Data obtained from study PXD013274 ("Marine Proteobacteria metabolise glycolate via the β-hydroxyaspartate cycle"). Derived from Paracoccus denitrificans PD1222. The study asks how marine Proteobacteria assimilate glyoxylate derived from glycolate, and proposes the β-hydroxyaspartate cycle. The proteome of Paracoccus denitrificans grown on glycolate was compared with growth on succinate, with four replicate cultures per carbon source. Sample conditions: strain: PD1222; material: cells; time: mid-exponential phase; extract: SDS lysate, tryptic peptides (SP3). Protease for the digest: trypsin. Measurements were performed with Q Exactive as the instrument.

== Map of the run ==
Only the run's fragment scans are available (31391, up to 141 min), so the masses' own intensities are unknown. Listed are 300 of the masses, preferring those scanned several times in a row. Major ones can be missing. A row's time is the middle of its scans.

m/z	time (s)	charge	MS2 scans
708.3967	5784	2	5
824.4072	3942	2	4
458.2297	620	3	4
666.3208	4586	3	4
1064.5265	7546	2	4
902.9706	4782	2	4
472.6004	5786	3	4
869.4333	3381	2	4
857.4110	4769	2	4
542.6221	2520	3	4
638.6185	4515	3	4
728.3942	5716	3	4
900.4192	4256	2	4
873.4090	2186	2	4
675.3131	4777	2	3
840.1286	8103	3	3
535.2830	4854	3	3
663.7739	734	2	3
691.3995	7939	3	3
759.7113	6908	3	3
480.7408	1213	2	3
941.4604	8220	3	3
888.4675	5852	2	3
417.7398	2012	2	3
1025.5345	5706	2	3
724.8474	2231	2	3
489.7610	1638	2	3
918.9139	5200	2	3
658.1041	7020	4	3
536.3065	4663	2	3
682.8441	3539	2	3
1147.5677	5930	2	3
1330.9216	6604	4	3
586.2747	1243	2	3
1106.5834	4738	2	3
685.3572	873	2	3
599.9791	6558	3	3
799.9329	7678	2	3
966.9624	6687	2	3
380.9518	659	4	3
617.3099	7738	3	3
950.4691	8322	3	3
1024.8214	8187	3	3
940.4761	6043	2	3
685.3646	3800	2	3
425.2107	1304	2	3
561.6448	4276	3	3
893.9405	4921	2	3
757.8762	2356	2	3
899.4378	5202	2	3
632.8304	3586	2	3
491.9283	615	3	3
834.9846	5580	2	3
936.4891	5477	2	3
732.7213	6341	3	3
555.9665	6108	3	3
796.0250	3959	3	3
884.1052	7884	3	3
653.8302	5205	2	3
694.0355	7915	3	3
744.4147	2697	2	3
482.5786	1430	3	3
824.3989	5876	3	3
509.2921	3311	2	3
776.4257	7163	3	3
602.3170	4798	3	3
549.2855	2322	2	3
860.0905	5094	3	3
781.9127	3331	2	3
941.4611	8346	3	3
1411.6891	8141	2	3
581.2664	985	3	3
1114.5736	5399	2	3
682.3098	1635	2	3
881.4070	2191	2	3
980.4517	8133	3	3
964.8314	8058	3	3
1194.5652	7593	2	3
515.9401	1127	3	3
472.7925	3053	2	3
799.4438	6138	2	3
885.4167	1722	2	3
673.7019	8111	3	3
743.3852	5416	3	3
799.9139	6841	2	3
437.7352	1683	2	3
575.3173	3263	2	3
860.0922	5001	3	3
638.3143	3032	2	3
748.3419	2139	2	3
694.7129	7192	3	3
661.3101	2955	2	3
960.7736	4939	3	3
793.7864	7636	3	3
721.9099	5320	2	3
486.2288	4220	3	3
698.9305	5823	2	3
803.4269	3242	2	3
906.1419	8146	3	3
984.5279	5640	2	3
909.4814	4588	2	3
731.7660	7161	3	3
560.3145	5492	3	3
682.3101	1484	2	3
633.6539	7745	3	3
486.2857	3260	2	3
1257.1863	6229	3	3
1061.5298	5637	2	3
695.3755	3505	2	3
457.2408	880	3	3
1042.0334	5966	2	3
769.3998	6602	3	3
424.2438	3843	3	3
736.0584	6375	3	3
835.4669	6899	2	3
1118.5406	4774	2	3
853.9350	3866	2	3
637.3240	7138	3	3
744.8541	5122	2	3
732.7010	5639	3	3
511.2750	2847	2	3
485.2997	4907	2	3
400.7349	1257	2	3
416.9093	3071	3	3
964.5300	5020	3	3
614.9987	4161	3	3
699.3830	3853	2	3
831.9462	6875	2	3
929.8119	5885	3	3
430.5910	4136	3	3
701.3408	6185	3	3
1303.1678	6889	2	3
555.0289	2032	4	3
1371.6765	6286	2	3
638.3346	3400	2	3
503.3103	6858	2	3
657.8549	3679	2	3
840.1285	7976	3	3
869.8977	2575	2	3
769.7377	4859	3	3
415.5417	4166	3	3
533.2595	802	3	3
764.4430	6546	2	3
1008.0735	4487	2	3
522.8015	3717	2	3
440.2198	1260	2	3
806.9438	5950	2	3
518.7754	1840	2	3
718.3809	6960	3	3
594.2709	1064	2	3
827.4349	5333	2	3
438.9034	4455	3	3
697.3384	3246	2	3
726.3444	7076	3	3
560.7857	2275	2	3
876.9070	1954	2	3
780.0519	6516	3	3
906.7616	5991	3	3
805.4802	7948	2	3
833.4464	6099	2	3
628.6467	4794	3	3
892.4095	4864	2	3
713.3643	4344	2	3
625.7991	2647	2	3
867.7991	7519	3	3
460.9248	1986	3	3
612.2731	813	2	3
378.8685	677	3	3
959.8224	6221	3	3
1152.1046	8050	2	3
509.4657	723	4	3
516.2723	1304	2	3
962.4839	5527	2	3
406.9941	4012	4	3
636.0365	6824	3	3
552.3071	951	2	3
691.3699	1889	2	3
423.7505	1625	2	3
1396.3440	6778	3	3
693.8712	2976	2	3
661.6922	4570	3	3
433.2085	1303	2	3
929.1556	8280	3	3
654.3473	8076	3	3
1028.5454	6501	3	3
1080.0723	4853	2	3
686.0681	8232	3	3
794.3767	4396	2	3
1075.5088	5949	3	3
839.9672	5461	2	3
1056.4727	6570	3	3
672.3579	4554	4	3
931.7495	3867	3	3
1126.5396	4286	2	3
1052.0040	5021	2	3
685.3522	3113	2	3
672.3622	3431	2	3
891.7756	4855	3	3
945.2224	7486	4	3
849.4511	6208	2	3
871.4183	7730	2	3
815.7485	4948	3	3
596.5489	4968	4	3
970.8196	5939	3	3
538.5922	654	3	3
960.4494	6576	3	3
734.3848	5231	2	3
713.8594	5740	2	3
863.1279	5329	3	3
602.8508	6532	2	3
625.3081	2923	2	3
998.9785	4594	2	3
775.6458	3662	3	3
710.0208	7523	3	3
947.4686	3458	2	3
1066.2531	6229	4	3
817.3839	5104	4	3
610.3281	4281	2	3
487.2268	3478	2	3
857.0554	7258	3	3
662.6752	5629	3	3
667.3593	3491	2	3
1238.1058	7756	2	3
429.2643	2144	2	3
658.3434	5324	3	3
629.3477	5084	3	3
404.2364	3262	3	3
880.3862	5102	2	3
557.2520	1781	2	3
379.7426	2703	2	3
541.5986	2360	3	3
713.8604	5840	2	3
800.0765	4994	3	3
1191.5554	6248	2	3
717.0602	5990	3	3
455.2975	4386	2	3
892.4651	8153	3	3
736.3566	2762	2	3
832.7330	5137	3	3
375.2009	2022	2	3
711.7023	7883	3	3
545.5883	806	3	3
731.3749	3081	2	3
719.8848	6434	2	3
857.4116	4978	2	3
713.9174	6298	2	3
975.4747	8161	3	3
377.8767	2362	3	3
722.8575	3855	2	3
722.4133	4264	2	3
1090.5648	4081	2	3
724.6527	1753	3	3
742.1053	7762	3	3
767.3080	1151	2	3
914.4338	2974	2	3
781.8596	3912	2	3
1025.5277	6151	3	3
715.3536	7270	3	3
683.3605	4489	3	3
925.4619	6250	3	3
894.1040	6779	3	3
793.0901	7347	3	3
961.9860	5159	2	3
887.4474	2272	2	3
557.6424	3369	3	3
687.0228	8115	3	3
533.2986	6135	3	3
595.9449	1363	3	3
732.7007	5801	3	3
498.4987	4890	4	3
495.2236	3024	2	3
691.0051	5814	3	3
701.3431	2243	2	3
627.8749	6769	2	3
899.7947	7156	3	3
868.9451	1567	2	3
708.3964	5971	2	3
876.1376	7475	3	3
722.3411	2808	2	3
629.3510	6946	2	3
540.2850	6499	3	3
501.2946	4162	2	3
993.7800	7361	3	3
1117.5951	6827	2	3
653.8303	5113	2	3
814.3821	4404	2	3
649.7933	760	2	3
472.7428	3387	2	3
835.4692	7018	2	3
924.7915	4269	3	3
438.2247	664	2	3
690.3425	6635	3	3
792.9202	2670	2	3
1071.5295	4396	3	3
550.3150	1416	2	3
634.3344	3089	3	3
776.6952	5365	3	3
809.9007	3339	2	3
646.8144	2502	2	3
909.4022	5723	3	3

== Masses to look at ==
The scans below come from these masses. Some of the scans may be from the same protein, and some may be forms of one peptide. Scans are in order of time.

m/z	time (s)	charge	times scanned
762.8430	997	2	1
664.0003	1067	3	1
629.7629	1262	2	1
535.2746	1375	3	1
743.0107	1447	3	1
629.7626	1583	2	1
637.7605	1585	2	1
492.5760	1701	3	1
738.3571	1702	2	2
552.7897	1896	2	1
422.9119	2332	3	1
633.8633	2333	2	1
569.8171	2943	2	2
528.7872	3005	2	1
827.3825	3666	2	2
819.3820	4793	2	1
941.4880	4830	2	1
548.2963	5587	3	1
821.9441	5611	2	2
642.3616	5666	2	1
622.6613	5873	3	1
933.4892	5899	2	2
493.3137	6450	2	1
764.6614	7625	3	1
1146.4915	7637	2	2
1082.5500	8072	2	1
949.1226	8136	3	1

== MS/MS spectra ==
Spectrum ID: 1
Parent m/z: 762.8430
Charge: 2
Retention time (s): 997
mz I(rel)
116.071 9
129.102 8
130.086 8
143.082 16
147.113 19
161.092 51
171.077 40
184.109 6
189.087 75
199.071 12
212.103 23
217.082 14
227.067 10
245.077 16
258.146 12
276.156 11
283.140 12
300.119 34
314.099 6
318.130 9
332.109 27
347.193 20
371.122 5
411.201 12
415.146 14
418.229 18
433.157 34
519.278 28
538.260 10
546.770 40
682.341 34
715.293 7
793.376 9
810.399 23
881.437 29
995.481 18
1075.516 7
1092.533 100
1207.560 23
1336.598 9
Interpreted peaks:
y1 +K: 147.113
y2 +E: 276.156
y3 +A: 347.193
y4 +A: 418.229
y5 +T: 519.278
y6 +Y: 682.341
y7 +Q: 810.399
y8 +A: 881.437
y9 +N: 995.481
y10 +P: 1092.533
y10++: 546.770
y11 +D: 1207.560
y12 +E: 1336.598
b2 +TS: 189.087
b3 +E: 318.130
b4 +D: 433.157
b7 +PNA: 715.293
y1-H2O: 129.102
y1-NH3: 130.086
y2-H2O: 258.146
y7-NH3: 793.376
y10-NH3: 1075.516
y10-NH3++: 538.260
b2-H2O: 171.077
b3-H2O: 300.119
b4-H2O: 415.146
a2: 161.092
int AA: 143.082
int PN-CO: 184.109
int SE-H2O: 199.071
int PN: 212.103
int SE: 217.082
int ED-H2O: 227.067
int ED: 245.077
int PNA: 283.140
int SED-H2O: 314.099
int SED: 332.109
int PNAQ: 411.201
Leading candidate: TSEDPNAQYTAAEK
Confidence: secure

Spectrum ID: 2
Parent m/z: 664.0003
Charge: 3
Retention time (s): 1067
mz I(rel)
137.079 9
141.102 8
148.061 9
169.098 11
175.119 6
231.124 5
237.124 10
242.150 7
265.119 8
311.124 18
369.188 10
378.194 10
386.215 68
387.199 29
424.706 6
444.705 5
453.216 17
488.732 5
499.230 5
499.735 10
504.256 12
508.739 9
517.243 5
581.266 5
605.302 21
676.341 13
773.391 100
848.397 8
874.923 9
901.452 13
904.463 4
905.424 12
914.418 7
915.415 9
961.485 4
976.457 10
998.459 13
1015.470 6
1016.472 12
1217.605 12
Interpreted peaks:
y1 +R: 175.119
y5: 504.256
y6 +T: 605.302
y7 +A: 676.341
y8 +P: 773.391
y8++: 387.199
y10 +GA: 901.452
y20++: 874.923
b3 +AGI: 242.150
b11: 904.463
b12 +G: 961.485
b15 +QGA: 1217.605
y8-H2O++: 378.194
int PA-CO: 141.102
int PA: 169.098
Leading candidate: AGIPATHGAGAGQGAPATGSQGR
Confidence: probable

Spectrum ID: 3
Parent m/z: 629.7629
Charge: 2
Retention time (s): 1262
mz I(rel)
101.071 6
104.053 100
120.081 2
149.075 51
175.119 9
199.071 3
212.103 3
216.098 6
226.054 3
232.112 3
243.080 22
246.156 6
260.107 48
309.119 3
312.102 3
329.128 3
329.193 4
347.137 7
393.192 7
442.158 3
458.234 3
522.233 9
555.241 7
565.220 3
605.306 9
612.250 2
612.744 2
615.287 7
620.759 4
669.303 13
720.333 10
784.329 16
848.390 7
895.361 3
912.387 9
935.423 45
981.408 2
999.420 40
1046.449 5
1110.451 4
Interpreted peaks:
y1 +R: 175.119
y2 +A: 246.156
y3 +M[Oxidation]: 393.192
y4 +E: 522.233
y5 +F: 669.303
y6 +D: 784.329
y7 +Q: 912.387
y8 +S: 999.420
b2 +MQ: 260.107
b3 +S: 347.137
y3-CH4SO: 329.193
y4-CH4SO: 458.234
y5-CH4SO: 605.306
y6-CH4SO: 720.333
y7-CH4SO: 848.390
y7-NH3: 895.361
y8-CH4SO: 935.423
y8-H2O: 981.408
y9-NH3: 1110.451
y9-H2O++: 555.241
b2-NH3: 243.080
b3-H2O: 329.128
a2: 232.112
parent-H2O++: 620.759
int QS: 216.098
imm. Q: 101.071
imm. M: 104.053
imm. F: 120.081
Leading candidate: MQSQDFEM[Oxidation]AR
Confidence: secure

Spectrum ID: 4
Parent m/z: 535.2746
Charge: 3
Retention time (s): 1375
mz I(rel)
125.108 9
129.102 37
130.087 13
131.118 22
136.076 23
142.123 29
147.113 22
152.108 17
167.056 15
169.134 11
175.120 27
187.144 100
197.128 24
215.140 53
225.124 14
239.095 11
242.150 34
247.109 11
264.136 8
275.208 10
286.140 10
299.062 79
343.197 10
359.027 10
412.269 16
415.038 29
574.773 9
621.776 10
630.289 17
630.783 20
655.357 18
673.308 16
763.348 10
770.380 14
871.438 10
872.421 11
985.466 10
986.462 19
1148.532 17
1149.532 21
Interpreted peaks:
y1 +K: 147.113
y2 +K: 275.208
y3 +H: 412.269
y5 +EN: 655.357
y6 +D: 770.380
y7 +T: 871.438
y8 +N: 985.466
y9 +Y: 1148.532
y9++: 574.773
b2 +LT: 215.140
y1-H2O: 129.102
y1-NH3: 130.087
y10-NH3++: 630.289
b2-H2O: 197.128
a2: 187.144
int LQ: 242.150
int TLQ: 343.197
imm. Y: 136.076
y9 M+1: 1149.532
Leading candidate: LTLQYNTDENHKK
Confidence: secure

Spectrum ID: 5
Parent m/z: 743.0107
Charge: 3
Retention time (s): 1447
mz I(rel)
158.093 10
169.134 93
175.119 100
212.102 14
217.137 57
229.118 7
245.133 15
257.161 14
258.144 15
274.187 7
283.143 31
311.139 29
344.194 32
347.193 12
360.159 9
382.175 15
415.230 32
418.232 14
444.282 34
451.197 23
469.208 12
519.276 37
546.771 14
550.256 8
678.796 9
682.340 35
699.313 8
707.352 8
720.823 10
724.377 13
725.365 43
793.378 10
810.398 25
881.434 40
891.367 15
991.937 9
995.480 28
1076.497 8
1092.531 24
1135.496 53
Compared with scan 1, the neutral mass is about 702.34 Da heavier. Shared peaks include that scan's y4, y5, y6, y7, y8, y9, y10 and y10++. Moved by the same mass: that scan's b4 to 1135.496 (b10 here).
Interpreted peaks:
y3 +AEK: 347.193
y4 +A: 418.232
y5 +T: 519.276
y6 +Y: 682.340
y7 +Q: 810.398
y8 +A: 881.434
y9 +N: 995.480
y10 +P: 1092.531
y10++: 546.771
b2 +LM: 245.133
b3 +D: 360.159
b10: 1135.496
y2-H2O: 258.144
y7-NH3: 793.378
a2: 217.137
int PN: 212.102
int QSK: 344.194
Leading candidate: LMDQSKTSEDPNAQYTAAEK
Confidence: secure

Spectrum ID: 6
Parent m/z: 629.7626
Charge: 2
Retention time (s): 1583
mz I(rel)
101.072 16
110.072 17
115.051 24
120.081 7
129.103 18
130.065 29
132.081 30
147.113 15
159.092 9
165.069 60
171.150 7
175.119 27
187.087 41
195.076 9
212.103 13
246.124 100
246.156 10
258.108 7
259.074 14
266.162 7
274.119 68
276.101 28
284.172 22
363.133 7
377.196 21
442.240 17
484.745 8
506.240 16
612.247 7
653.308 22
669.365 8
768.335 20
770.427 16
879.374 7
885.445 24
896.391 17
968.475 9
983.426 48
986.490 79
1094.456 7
Interpreted peaks:
y1 +R: 175.119
y2 +A: 246.156
y3 +M: 377.196
y4 +E: 506.240
y5 +F: 653.308
y6 +D: 768.335
y7 +Q: 896.391
y8 +S: 983.426
b2 +M[Oxidation]Q: 276.101
b3 +S: 363.133
y7-NH3: 879.374
y9-NH3: 1094.456
b2-CH4SO: 212.103
b2-NH3: 259.074
imm. Q: 101.072
imm. F: 120.081
Leading candidate: M[Oxidation]QSQDFEMAR
Confidence: secure
Probable co-eluting peptide: SWTDTNLSAHK [z=2] - y1 147.113, b2 274.119, y2 284.172, y4 442.240, y6 669.365, y8 885.445, y9 986.490

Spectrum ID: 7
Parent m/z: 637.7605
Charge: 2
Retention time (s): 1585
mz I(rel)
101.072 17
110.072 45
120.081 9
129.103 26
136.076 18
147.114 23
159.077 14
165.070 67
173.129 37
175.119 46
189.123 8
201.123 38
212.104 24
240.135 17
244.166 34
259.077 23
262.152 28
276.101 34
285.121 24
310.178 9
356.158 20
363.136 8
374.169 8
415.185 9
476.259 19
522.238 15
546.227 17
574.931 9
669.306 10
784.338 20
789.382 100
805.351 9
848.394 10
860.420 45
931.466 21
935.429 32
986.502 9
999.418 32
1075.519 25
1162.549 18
Compared with scan 3, the neutral mass is about 16.00 Da heavier. Shared peaks include scan 3's y1, y4, y5, y6 and y8. Moved by the same mass: that scan's b2 to 276.101, b3 to 363.136.
Interpreted peaks:
y1 +R: 175.119
y4 +EM[Oxidation]A: 522.238
y5 +F: 669.306
y6 +D: 784.338
y8 +SQ: 999.418
b2 +M[Oxidation]Q: 276.101
b3 +S: 363.136
y7-CH4SO: 848.394
y8-CH4SO: 935.429
b2-CH4SO: 212.104
b2-NH3: 259.077
imm. Q: 101.072
imm. F: 120.081
Leading candidate: M[Oxidation]QSQDFEM[Oxidation]AR
Confidence: secure

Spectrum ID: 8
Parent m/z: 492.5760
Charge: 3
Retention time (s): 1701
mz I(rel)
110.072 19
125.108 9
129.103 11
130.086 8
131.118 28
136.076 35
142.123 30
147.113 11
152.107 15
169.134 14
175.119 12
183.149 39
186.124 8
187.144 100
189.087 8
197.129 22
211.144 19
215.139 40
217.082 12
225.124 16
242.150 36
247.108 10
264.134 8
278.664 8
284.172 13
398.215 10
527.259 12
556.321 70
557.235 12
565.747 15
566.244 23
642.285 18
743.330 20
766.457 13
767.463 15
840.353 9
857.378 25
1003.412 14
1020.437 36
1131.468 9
Relative to scan 4, the neutral mass is about 128.10 Da lighter. Shared peaks include that scan's b2 and y1. Shifted by that mass: scan 4's y3 to 284.172 (y2 here), y5 to 527.259 (y4 here), y6 to 642.285 (y5 here), y7 to 743.330 (y6 here), y8 to 857.378 (y7 here).
Interpreted peaks:
y1 +K: 147.113
y2 +H: 284.172
y3 +N: 398.215
y4 +E: 527.259
y4++: 264.134
y5 +D: 642.285
y6 +T: 743.330
y7 +N: 857.378
y8 +Y: 1020.437
b2 +LT: 215.139
y1-H2O: 129.103
y1-NH3: 130.086
y7-NH3: 840.353
y8-NH3: 1003.412
y9-NH3: 1131.468
y9-H2O++: 565.747
y9-NH3++: 566.244
b2-H2O: 197.129
a2: 187.144
int TD-CO: 189.087
int TD: 217.082
int LQ: 242.150
imm. H: 110.072
imm. Y: 136.076
Leading candidate: LTLQYNTDENHK
Confidence: secure

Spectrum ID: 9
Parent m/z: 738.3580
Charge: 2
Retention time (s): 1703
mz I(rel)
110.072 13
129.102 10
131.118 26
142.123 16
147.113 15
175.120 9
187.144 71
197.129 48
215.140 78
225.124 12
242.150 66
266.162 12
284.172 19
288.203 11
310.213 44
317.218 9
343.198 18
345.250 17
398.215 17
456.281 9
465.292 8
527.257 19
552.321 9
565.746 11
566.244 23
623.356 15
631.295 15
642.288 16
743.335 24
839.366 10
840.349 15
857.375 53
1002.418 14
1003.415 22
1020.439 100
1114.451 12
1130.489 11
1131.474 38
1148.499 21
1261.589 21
The same neutral mass as scan 8, at another charge and at about the same time. Shared peaks include that scan's y1, y2, y3, y4, y5, y6, y7 and y8.
Interpreted peaks:
y1 +K: 147.113
y2 +H: 284.172
y3 +N: 398.215
y4 +E: 527.257
y5 +D: 642.288
y6 +T: 743.335
y7 +N: 857.375
y8 +Y: 1020.439
y9 +Q: 1148.499
y10 +L: 1261.589
y10++: 631.295
b2 +LT: 215.140
b4 +LQ: 456.281
y1-H2O: 129.102
y2-H2O: 266.162
y7-H2O: 839.366
y7-NH3: 840.349
y8-NH3: 1003.415
y9-H2O: 1130.489
y9-NH3: 1131.474
y9-H2O++: 565.746
y9-NH3++: 566.244
b2-H2O: 197.129
b3-H2O: 310.213
a2: 187.144
int LQ: 242.150
int TLQ: 343.198
imm. H: 110.072
Leading candidate: LTLQYNTDENHK
Confidence: secure

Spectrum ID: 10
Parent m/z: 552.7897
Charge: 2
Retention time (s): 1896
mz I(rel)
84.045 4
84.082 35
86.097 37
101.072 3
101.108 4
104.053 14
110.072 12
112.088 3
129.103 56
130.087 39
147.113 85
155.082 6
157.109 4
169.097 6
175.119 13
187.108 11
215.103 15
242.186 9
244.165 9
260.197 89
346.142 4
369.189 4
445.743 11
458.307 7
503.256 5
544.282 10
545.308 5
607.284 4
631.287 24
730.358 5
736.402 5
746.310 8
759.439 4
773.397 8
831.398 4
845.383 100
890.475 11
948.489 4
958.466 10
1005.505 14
Interpreted peaks:
y1 +K: 147.113
y2 +I: 260.197
y6: 759.439
y7 +M: 890.475
y7++: 445.743
y8 +D: 1005.505
y8++: 503.256
b2 +VD: 215.103
b3 +M: 346.142
b6 +IRD: 730.358
b7 +D: 845.383
b8 +I: 958.466
y1-H2O: 129.103
y1-NH3: 130.087
y2-H2O: 242.186
a2: 187.108
parent-NH3++: 544.282
imm. K-NH3: 84.082
imm. L/I: 86.097
imm. K: 101.108
imm. M: 104.053
imm. R-NH3: 112.088
Leading candidate: VDMIRDDIK
Confidence: secure

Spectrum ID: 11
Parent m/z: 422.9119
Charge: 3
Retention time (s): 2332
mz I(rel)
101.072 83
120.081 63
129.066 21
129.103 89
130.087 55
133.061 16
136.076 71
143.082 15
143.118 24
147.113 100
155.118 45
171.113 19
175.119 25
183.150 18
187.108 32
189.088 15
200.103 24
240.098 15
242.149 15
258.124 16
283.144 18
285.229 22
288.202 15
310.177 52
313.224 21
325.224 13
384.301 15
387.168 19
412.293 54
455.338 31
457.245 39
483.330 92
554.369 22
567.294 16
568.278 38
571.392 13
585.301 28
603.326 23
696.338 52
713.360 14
Interpreted peaks:
y1 +K: 147.113
y2 +Y: 310.177
y3 +F: 457.245
y4 +Q: 585.301
y5 +Q: 713.360
b3 +KIA: 313.224
b4 +V: 412.293
b5 +A: 483.330
b6 +A: 554.369
y1-H2O: 129.103
y1-NH3: 130.087
y4-H2O: 567.294
y4-NH3: 568.278
y5-NH3: 696.338
a3: 285.229
a5: 455.338
int AA: 143.082
int AV-CO: 143.118
int AV: 171.113
int AQ: 200.103
int AVA: 242.149
imm. Q: 101.072
imm. F: 120.081
imm. Y: 136.076
Leading candidate: KIAVAAQQFYK
Confidence: secure

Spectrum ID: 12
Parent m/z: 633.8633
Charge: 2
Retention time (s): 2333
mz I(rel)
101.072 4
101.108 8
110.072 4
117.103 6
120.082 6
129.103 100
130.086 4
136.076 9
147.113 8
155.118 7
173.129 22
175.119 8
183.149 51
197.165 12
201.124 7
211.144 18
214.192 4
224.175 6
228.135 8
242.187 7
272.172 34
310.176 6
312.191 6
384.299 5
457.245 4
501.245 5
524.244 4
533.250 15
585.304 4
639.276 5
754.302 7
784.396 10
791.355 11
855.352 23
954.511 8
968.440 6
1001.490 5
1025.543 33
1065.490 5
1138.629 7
The same neutral mass as scan 11, at another charge and at about the same time. Recurring here: that scan's y1, y2, y3 and y4.
Interpreted peaks:
y1 +K: 147.113
y2 +Y: 310.176
y3 +F: 457.245
y4 +Q: 585.304
y6 +AQ: 784.396
y8 +VA: 954.511
y9 +A: 1025.543
y10 +I: 1138.629
b2 +KI: 242.187
y1-H2O: 129.103
y1-NH3: 130.086
b2-H2O: 224.175
a1: 101.108
a2: 214.192
imm. Q: 101.072
imm. F: 120.082
imm. Y: 136.076
Leading candidate: KIAVAAQQFYK
Confidence: secure
Probable co-eluting peptide: SLPITDTDM[Oxidation]TR [z=2] - y1 175.119, b2 201.124, y5 639.276, y6 754.302, y7 855.352, y8 968.440, y9 1065.490

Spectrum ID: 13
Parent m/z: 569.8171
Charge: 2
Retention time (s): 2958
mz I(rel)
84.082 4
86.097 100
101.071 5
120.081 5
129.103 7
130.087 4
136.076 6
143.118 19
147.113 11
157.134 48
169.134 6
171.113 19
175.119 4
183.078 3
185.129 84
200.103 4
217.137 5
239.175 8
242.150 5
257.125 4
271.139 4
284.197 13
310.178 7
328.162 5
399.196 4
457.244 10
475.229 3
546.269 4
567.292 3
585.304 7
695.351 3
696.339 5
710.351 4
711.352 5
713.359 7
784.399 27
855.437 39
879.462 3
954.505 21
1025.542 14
Against scan 12, this peptide measures about 128.09 Da lighter. Shared peaks include that scan's y1, y2, y3, y4, y6, y8 and y9.
Interpreted peaks:
y1 +K: 147.113
y2 +Y: 310.178
y3 +F: 457.244
y4 +Q: 585.304
y5 +Q: 713.359
y6 +A: 784.399
y7 +A: 855.437
y8 +V: 954.505
y9 +A: 1025.542
b2 +IA: 185.129
b3 +V: 284.197
y1-H2O: 129.103
y1-NH3: 130.087
y4-H2O: 567.292
y5-NH3: 696.339
a2: 157.134
int AV-CO: 143.118
int AV: 171.113
int AQ: 200.103
int AVA: 242.150
int QQ: 257.125
int AAQ: 271.139
int AQQ: 328.162
int AAQQ: 399.196
int AQQF: 475.229
imm. K-NH3: 84.082
imm. L/I: 86.097
imm. Q: 101.071
imm. F: 120.081
imm. Y: 136.076
Leading candidate: IAVAAQQFYK
Confidence: secure

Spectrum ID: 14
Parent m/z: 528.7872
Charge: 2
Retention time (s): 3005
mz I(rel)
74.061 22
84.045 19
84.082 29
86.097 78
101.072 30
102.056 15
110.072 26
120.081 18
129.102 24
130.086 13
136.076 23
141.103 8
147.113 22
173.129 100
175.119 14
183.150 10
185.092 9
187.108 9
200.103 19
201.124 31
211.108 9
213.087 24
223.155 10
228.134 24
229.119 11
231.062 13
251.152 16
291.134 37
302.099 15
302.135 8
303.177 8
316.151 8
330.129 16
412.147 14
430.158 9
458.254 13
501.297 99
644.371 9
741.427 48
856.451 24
Interpreted peaks:
y1 +R: 175.119
y3 +AG: 303.177
y6 +DLL: 644.371
y7 +P: 741.427
y8 +D: 856.451
b2 +TV: 201.124
b3 +D: 316.151
a1: 74.061
a2: 173.129
imm. L/I: 86.097
Leading candidate: TVDPDLLAGR
Confidence: secure

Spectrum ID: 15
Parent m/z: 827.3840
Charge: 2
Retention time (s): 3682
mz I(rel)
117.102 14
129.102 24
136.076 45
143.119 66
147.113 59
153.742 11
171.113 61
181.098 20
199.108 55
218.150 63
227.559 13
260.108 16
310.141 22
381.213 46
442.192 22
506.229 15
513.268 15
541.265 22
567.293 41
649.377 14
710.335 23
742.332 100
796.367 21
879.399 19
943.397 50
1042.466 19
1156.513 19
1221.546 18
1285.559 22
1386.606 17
Interpreted peaks:
y1 +K: 147.113
y2 +A: 218.150
y3 +Y: 381.213
y4 +W: 567.293
y6 +ND: 796.367
y7 +M[Oxidation]: 943.397
y8 +V: 1042.466
y9 +N: 1156.513
y10 +E: 1285.559
y11 +T: 1386.606
y12++ +P: 742.332
b2 +GL: 171.113
y1-H2O: 129.102
y7-CH4SO: 879.399
y12-CH4SO++: 710.335
a2: 143.119
int PT-H2O: 181.098
int PT: 199.108
int PTEN: 442.192
int PTENV: 541.265
imm. Y: 136.076
Leading candidate: GLPTENVM[Oxidation]NDWYAK
Confidence: secure

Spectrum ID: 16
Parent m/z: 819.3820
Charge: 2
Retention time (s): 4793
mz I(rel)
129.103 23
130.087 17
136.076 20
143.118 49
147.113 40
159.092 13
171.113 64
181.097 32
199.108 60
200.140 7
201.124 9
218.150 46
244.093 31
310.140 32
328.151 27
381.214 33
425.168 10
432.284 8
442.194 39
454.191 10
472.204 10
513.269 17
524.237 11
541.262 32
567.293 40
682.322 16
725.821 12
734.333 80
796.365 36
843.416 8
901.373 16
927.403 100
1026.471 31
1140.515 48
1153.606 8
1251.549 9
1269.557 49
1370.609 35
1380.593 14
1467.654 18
Against scan 15, this peptide measures about 16.00 Da lighter. The peaks in common include scan 15's b2, y1, y2, y3, y4 and y6. Shifted by that mass: scan 15's y7 to 927.403, y8 to 1026.471, y9 to 1140.515, y10 to 1269.557, y11 to 1370.609.
Interpreted peaks:
y1 +K: 147.113
y2 +A: 218.150
y3 +Y: 381.214
y4 +W: 567.293
y5 +D: 682.322
y6 +N: 796.365
y7 +M: 927.403
y8 +V: 1026.471
y9 +N: 1140.515
y10 +E: 1269.557
y11 +T: 1370.609
y12 +P: 1467.654
y12++: 734.333
b2 +GL: 171.113
y1-H2O: 129.103
y1-NH3: 130.087
y2-H2O: 200.140
y2-NH3: 201.124
y10-H2O: 1251.549
y12-NH3++: 725.821
a2: 143.118
int PT-H2O: 181.097
int PT: 199.108
int EN: 244.093
int PTE-H2O: 310.140
int PTE: 328.151
int PTEN: 442.194
int PTENV: 541.262
imm. Y: 136.076
imm. W: 159.092
Leading candidate: GLPTENVMNDWYAK
Confidence: secure

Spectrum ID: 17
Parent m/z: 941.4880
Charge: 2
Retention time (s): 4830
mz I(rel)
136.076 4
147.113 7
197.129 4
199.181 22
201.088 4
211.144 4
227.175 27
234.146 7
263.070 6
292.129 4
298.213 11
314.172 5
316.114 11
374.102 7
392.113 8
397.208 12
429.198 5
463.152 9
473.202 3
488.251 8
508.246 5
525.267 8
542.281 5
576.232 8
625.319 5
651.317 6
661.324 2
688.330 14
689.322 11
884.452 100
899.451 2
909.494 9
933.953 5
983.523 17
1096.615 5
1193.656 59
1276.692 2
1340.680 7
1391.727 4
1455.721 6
Interpreted peaks:
y1 +K: 147.113
y2 +S: 234.146
y3 +Y: 397.208
y4 +Q: 525.267
y5 +Y: 688.330
y7 +PV: 884.452
y8 +V: 983.523
y9 +L: 1096.615
y10 +P: 1193.656
y11 +M[Oxidation]: 1340.680
y12 +D: 1455.721
b2 +IL: 227.175
b3 +A: 298.213
b5 +ED: 542.281
b6 +M[Oxidation]: 689.322
b8 +PL: 899.451
y4-NH3: 508.246
y11-CH4SO: 1276.692
y12-CH4SO: 1391.727
b6-CH4SO: 625.319
a2: 199.181
a6: 661.324
parent-CH4SO++: 909.494
int VP: 197.129
int AE: 201.088
int PL: 211.144
int DM[Oxidation]: 263.070
int YQ: 292.129
int LAE: 314.172
int AED: 316.114
int EDM[Oxidation]-H2O: 374.102
int EDM[Oxidation]: 392.113
int LAED: 429.198
int AEDM[Oxidation]: 463.152
int PVYQ: 488.251
int PVYQY: 651.317
imm. Y: 136.076
Leading candidate: ILAEDM[Oxidation]PLVPVYQYSK
Confidence: secure

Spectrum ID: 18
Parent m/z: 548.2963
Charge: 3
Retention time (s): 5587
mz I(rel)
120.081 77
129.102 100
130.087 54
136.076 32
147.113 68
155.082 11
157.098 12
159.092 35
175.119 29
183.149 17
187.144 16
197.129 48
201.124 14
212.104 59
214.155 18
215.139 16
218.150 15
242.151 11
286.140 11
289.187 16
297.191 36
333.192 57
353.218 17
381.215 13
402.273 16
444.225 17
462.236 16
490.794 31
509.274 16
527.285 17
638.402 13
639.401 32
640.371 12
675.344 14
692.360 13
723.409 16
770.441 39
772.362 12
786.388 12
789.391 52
Interpreted peaks:
y1 +K: 147.113
y2 +W: 333.192
y3 +E: 462.236
y5 +NV: 675.344
y6 +N: 789.391
b2 +QI: 242.151
b5 +GVE: 527.285
b6 +L: 640.371
y1-H2O: 129.102
y1-NH3: 130.087
y3-H2O: 444.225
y6-NH3: 772.362
y12-H2O++: 692.360
b4-NH3: 381.215
b5-H2O: 509.274
b7-H2O: 723.409
a2: 214.155
int GVE: 286.140
imm. W: 159.092
Leading candidate: QIGVELTLNNVEWK
Confidence: secure

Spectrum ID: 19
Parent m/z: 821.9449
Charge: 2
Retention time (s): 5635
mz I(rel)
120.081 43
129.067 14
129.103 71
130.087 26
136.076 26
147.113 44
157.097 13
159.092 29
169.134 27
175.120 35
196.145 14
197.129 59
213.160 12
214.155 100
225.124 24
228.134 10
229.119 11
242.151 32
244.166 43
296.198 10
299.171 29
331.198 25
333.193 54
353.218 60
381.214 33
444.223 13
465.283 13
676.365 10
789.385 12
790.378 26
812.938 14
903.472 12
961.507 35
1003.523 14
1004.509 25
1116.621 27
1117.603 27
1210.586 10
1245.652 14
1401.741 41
Same neutral mass as scan 18, in a different charge state. The peaks in common include scan 18's b2, y1, y2 and y6.
Interpreted peaks:
y1 +K: 147.113
y2 +W: 333.193
y6: 789.385
y8 +TL: 1003.523
y10 +EL: 1245.652
y12 +GV: 1401.741
b2 +QI: 242.151
b3 +G: 299.171
y1-H2O: 129.103
y1-NH3: 130.087
y3-H2O: 444.223
b2-NH3: 225.124
b4-NH3: 381.214
a2: 214.155
parent-H2O++: 812.938
int GV: 157.097
int LN: 228.134
int VE: 229.119
imm. W: 159.092
Leading candidate: QIGVELTLNNVEWK
Confidence: secure

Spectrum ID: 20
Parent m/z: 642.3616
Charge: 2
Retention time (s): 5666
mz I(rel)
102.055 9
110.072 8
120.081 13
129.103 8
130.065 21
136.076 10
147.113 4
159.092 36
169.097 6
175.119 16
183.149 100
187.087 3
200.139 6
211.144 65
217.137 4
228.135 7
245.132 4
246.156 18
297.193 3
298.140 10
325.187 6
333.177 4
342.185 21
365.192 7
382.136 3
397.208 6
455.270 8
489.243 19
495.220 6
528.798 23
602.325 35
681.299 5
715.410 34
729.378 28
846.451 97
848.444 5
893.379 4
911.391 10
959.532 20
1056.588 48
Interpreted peaks:
y1 +R: 175.119
y2 +A: 246.156
y4 +NE: 489.243
y5 +L: 602.325
y6 +L: 715.410
y7 +M: 846.451
y8 +I: 959.532
y9 +P: 1056.588
y9++: 528.798
b3 +GGI: 228.135
b4 +P: 325.187
a3: 200.139
a4: 297.193
int IP-CO: 183.149
int IP: 211.144
int IM-CO: 217.137
int IM: 245.132
int PIM: 342.185
int IPIM: 455.270
imm. E: 102.055
Leading candidate: GGIPIMLLNEAR
Confidence: secure
Probable co-eluting peptide: HEDIWTEWVPAEVADK [z=3] - y1 147.113, y3 333.177, b3 382.136, b4 495.220, b5 681.299, y7 729.378, b7 911.391

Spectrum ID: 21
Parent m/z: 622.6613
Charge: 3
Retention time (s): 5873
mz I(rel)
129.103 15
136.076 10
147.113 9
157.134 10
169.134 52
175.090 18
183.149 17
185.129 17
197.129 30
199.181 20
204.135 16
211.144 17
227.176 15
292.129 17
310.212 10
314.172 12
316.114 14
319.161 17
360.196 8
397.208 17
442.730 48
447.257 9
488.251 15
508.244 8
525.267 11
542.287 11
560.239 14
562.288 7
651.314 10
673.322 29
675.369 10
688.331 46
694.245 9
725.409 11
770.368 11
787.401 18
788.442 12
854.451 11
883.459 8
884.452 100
Against scan 17, the neutral mass is about 16.00 Da lighter. Recurring here: that scan's b2, b5, y1, y3, y4, y5 and y7. Moved by the same mass: that scan's b6 to 673.322, b8 to 883.459.
Interpreted peaks:
y1 +K: 147.113
y3 +YS: 397.208
y4 +Q: 525.267
y5 +Y: 688.331
y6 +V: 787.401
y7 +P: 884.452
y7++: 442.730
b2 +IL: 227.176
b5 +AED: 542.287
b6 +M: 673.322
b8 +PL: 883.459
y1-H2O: 129.103
y4-NH3: 508.244
a2: 199.181
int LA-CO: 157.134
int VP-CO: 169.134
int PL-CO: 183.149
int LA: 185.129
int VP: 197.129
int PL: 211.144
int YQ: 292.129
int PLV: 310.212
int LAE: 314.172
int AED: 316.114
int PVYQ: 488.251
int PVYQY: 651.314
imm. Y: 136.076
Leading candidate: ILAEDMPLVPVYQYSK
Confidence: secure

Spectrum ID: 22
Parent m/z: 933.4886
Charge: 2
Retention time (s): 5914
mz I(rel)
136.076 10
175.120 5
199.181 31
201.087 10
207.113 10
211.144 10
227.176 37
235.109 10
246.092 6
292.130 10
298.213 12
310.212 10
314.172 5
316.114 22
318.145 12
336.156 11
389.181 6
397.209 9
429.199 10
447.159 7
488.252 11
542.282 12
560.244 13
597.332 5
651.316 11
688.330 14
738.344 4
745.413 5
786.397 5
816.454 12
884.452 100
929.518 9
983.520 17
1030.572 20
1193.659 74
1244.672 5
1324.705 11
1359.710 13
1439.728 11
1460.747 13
Same neutral mass as scan 21, at another charge. The peaks in common include that scan's b2, b5, y3, y5 and y7.
Interpreted peaks:
y3 +YSK: 397.209
y5 +YQ: 688.330
y7 +PV: 884.452
y8 +V: 983.520
y10 +PL: 1193.659
y10++: 597.332
y11 +M: 1324.705
y12 +D: 1439.728
b2 +IL: 227.176
b3 +A: 298.213
b5 +ED: 542.282
a2: 199.181
int AE: 201.087
int PL: 211.144
int YQ: 292.130
int PLV: 310.212
int LAE: 314.172
int AED: 316.114
int LAED: 429.199
int PVYQ: 488.252
int PVYQY: 651.316
int PVYQYS: 738.344
imm. Y: 136.076
Leading candidate: ILAEDMPLVPVYQYSK
Confidence: secure
Probable co-eluting peptide: SFTATDDVTLAIEEGAVK [z=2] - b2 235.109, b3 336.156, y7 745.413, y12 1244.672, y13 1359.710, y14 1460.747

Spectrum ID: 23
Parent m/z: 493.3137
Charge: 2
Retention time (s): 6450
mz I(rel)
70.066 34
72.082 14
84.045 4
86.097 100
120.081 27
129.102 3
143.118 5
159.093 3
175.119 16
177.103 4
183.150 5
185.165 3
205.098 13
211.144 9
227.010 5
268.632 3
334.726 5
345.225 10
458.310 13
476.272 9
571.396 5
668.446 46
Interpreted peaks:
y1 +R: 175.119
y3 +GL: 345.225
y4 +I: 458.310
y5 +L: 571.396
y6 +P: 668.446
y6++: 334.726
b2 +FG: 205.098
a2: 177.103
int LP-CO: 183.150
int LP: 211.144
imm. P: 70.066
imm. L/I: 86.097
imm. F: 120.081
Leading candidate: FGLPLIGLR
Confidence: secure

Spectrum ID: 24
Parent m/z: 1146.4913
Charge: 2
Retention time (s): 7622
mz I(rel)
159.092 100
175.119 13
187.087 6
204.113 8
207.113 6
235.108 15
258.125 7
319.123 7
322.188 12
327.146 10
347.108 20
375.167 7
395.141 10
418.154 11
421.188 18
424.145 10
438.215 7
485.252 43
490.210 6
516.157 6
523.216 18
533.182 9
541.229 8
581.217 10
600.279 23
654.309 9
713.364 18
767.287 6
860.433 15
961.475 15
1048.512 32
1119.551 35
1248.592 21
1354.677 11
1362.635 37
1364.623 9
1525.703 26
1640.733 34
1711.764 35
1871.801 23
Interpreted peaks:
y1 +R: 175.119
y2 +F: 322.188
y3 +Y: 485.252
y4 +D: 600.279
y5 +L: 713.364
y6 +F: 860.433
y7 +T: 961.475
y8 +S: 1048.512
y9 +A: 1119.551
y10 +E: 1248.592
y11 +N: 1362.635
y12 +Y: 1525.703
y13 +D: 1640.733
y14 +A: 1711.764
y15 +C[Carbamidomethyl]: 1871.801
b2 +YA: 235.108
b3 +W: 421.188
b4 +C[Carbamidomethyl]: 581.217
b6 +AD: 767.287
a2: 207.113
int AW: 258.125
int AWC[Carbamidomethyl]: 418.154
int WC[Carbamidomethyl]AD: 533.182
imm. W: 159.092
Leading candidate: YAWC[Carbamidomethyl]ADYNEASTFLDYFR
Confidence: secure

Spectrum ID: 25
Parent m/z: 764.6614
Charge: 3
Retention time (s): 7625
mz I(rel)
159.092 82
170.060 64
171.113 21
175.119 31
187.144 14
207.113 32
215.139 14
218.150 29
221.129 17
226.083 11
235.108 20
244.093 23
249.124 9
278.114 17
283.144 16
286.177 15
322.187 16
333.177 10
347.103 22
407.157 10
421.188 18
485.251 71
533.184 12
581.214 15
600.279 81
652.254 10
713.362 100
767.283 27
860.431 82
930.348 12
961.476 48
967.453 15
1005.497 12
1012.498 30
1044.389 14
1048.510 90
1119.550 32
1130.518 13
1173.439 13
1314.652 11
Same neutral mass as scan 24, in a different charge state and at about the same time. Shared peaks include scan 24's y2, y3, y4, y5, y6, y7, y8 and y9.
Interpreted peaks:
y1 +R: 175.119
y2 +F: 322.187
y3 +Y: 485.251
y4 +D: 600.279
y5 +L: 713.362
y6 +F: 860.431
y7 +T: 961.476
y8 +S: 1048.510
y9 +A: 1119.550
b2 +YA: 235.108
b3 +W: 421.188
b4 +C[Carbamidomethyl]: 581.214
b5 +A: 652.254
b6 +D: 767.283
b7 +Y: 930.348
b8 +N: 1044.389
b9 +E: 1173.439
a2: 207.113
int TF-CO: 221.129
int NE-H2O: 226.083
int NE: 244.093
int TF: 249.124
int YN: 278.114
int C[Carbamidomethyl]AD: 347.103
int YNE: 407.157
int WC[Carbamidomethyl]AD: 533.184
imm. W: 159.092
Leading candidate: YAWC[Carbamidomethyl]ADYNEASTFLDYFR
Confidence: secure

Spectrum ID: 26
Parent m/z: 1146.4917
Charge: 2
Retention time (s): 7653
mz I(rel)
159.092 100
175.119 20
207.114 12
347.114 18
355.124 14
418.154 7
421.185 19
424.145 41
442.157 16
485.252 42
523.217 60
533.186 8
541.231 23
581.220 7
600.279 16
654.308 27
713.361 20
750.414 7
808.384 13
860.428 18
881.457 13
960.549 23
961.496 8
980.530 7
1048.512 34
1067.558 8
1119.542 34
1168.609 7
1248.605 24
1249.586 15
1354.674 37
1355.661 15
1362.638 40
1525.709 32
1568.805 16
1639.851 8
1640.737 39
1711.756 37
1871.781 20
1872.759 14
Same precursor as scan 24. Recurring here: scan 24's y8, y9, y10, y11, y12, y13, y14 and y15.
Interpreted peaks:
y1 +R: 175.119
y3 +YF: 485.252
y4 +D: 600.279
y5 +L: 713.361
y6 +F: 860.428
y7 +T: 961.496
y8 +S: 1048.512
y9 +A: 1119.542
y10 +E: 1248.605
y11 +N: 1362.638
y12 +Y: 1525.709
y13 +D: 1640.737
y14 +A: 1711.756
y15 +C[Carbamidomethyl]: 1871.781
b3 +YAW: 421.185
b4 +C[Carbamidomethyl]: 581.220
a2: 207.114
int AWC[Carbamidomethyl]: 418.154
int WC[Carbamidomethyl]AD: 533.186
imm. W: 159.092
Leading candidate: YAWC[Carbamidomethyl]ADYNEASTFLDYFR
Confidence: secure

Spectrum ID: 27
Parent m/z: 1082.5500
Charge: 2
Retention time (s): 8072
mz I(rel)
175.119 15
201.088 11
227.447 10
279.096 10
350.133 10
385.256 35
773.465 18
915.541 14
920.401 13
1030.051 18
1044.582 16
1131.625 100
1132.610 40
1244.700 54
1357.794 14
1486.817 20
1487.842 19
Interpreted peaks:
y1 +R: 175.119
y3 +PI: 385.256
y7: 773.465
y9 +AA: 915.541
y10 +E: 1044.582
y11 +S: 1131.625
y12 +I: 1244.700
y13 +L: 1357.794
y14 +E: 1486.817
b2 +YD: 279.096
b3 +A: 350.133
b8: 920.401
int AE: 201.088
Leading candidate: YDAEAQELISEAAGLAFPIR
Confidence: secure

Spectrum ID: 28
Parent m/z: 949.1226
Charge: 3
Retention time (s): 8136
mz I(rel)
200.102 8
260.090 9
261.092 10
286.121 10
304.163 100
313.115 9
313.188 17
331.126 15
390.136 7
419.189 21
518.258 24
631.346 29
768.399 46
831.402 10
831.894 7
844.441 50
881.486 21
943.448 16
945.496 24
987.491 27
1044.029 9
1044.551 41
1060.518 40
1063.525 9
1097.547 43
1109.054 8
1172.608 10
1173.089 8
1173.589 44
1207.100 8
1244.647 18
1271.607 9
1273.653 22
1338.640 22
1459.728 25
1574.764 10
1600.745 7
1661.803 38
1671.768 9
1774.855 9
Interpreted peaks:
y2 +ER: 304.163
y3 +D: 419.189
y4 +V: 518.258
y5 +L: 631.346
y6 +H: 768.399
y7 +L: 881.486
y8 +Y: 1044.551
y9 +Q: 1172.608
y10 +T: 1273.653
y11 +W: 1459.728
y12 +D: 1574.764
y13 +S: 1661.803
y13++: 831.402
y14 +L: 1774.855
y16++ +AQ: 987.491
y17++ +L: 1044.029
y19++ +EE: 1173.089
b10: 943.448
b13 +QLS: 1271.607
int AQ: 200.102
int SDG: 260.090
int LAQ: 313.188
int SDGA: 331.126
Leading candidate: GISDGAEELAQLSDWTQYLHLVDER
Confidence: secure

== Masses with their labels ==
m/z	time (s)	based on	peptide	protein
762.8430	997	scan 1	TSEDPNAQYTAAEK	Extracellular solute-binding protein, family 5 (A1B1N9)
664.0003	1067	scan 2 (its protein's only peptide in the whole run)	AGIPATHGAGAGQGAPATGSQGR	Uncharacterized protein (A1AY65) (rests on one peptide)
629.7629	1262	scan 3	MQSQDFEM[Oxidation]AR	Extracellular solute-binding protein, family 5 (A1B1N9)
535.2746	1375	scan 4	LTLQYNTDENHKK	Extracellular solute-binding protein, family 5 (A1B1N9)
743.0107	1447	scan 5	LMDQSKTSEDPNAQYTAAEK	Extracellular solute-binding protein, family 5 (A1B1N9)
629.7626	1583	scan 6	M[Oxidation]QSQDFEMAR	Extracellular solute-binding protein, family 5 (A1B1N9)
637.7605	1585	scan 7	M[Oxidation]QSQDFEM[Oxidation]AR	Extracellular solute-binding protein, family 5 (A1B1N9)
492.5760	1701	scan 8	LTLQYNTDENHK	Extracellular solute-binding protein, family 5 (A1B1N9)
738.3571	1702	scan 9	LTLQYNTDENHK	Extracellular solute-binding protein, family 5 (A1B1N9)
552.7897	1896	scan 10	VDMIRDDIK	Extracellular solute-binding protein, family 5 (A1B1N9)
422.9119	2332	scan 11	KIAVAAQQFYK	Extracellular solute-binding protein, family 5 (A1B1N9)
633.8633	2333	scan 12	KIAVAAQQFYK	Extracellular solute-binding protein, family 5 (A1B1N9)
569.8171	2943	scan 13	IAVAAQQFYK	Extracellular solute-binding protein, family 5 (A1B1N9)
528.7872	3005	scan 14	TVDPDLLAGR	5'-methylthioadenosine/S-adenosylhomocysteine nucleosidase (A1B5R7)
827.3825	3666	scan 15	GLPTENVM[Oxidation]NDWYAK	Extracellular solute-binding protein, family 5 (A1B1N9)
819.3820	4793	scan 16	GLPTENVMNDWYAK	Extracellular solute-binding protein, family 5 (A1B1N9)
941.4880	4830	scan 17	ILAEDM[Oxidation]PLVPVYQYSK	Extracellular solute-binding protein, family 5 (A1B1N9)
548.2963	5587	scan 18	QIGVELTLNNVEWK	Extracellular solute-binding protein, family 5 (A1B1N9)
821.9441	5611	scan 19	QIGVELTLNNVEWK	Extracellular solute-binding protein, family 5 (A1B1N9)
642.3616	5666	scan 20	GGIPIMLLNEAR	Pden_2369
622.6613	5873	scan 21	ILAEDMPLVPVYQYSK	Extracellular solute-binding protein, family 5 (A1B1N9)
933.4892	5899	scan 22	ILAEDMPLVPVYQYSK	Extracellular solute-binding protein, family 5 (A1B1N9)
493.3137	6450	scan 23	FGLPLIGLR	5'-methylthioadenosine/S-adenosylhomocysteine nucleosidase (A1B5R7)
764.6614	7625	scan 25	YAWC[Carbamidomethyl]ADYNEASTFLDYFR	Extracellular solute-binding protein, family 5 (A1B1N9)
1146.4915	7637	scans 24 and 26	YAWC[Carbamidomethyl]ADYNEASTFLDYFR	Extracellular solute-binding protein, family 5 (A1B1N9)
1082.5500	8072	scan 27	YDAEAQELISEAAGLAFPIR	Pden_2369
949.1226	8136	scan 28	GISDGAEELAQLSDWTQYLHLVDER	5'-methylthioadenosine/S-adenosylhomocysteine nucleosidase (A1B5R7)

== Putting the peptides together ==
- Scans 1, 3, 4, 5, 6, 7, 8, 9, 10, 11, 12, 13, 15, 16, 17, 18, 19, 21, 22, 24, 25 and 26: 12 peptides of Extracellular solute-binding protein, family 5 (Pden_1328, A1B1N9). These scans cover residues 383-419, 425-452 and 469-527 of its 534 residues.
- Scans 14, 23 and 28: 3 peptides of 5'-methylthioadenosine/S-adenosylhomocysteine nucleosidase (Pden_2777, A1B5R7). These scans cover residues 2-11 and 160-193 of its 212 residues.
- Scans 20 and 27: 2 peptides of UPF0434 protein Pden_2369 (Pden_2369, A1B4L5). These scans cover residues 28-59 of its 63 residues.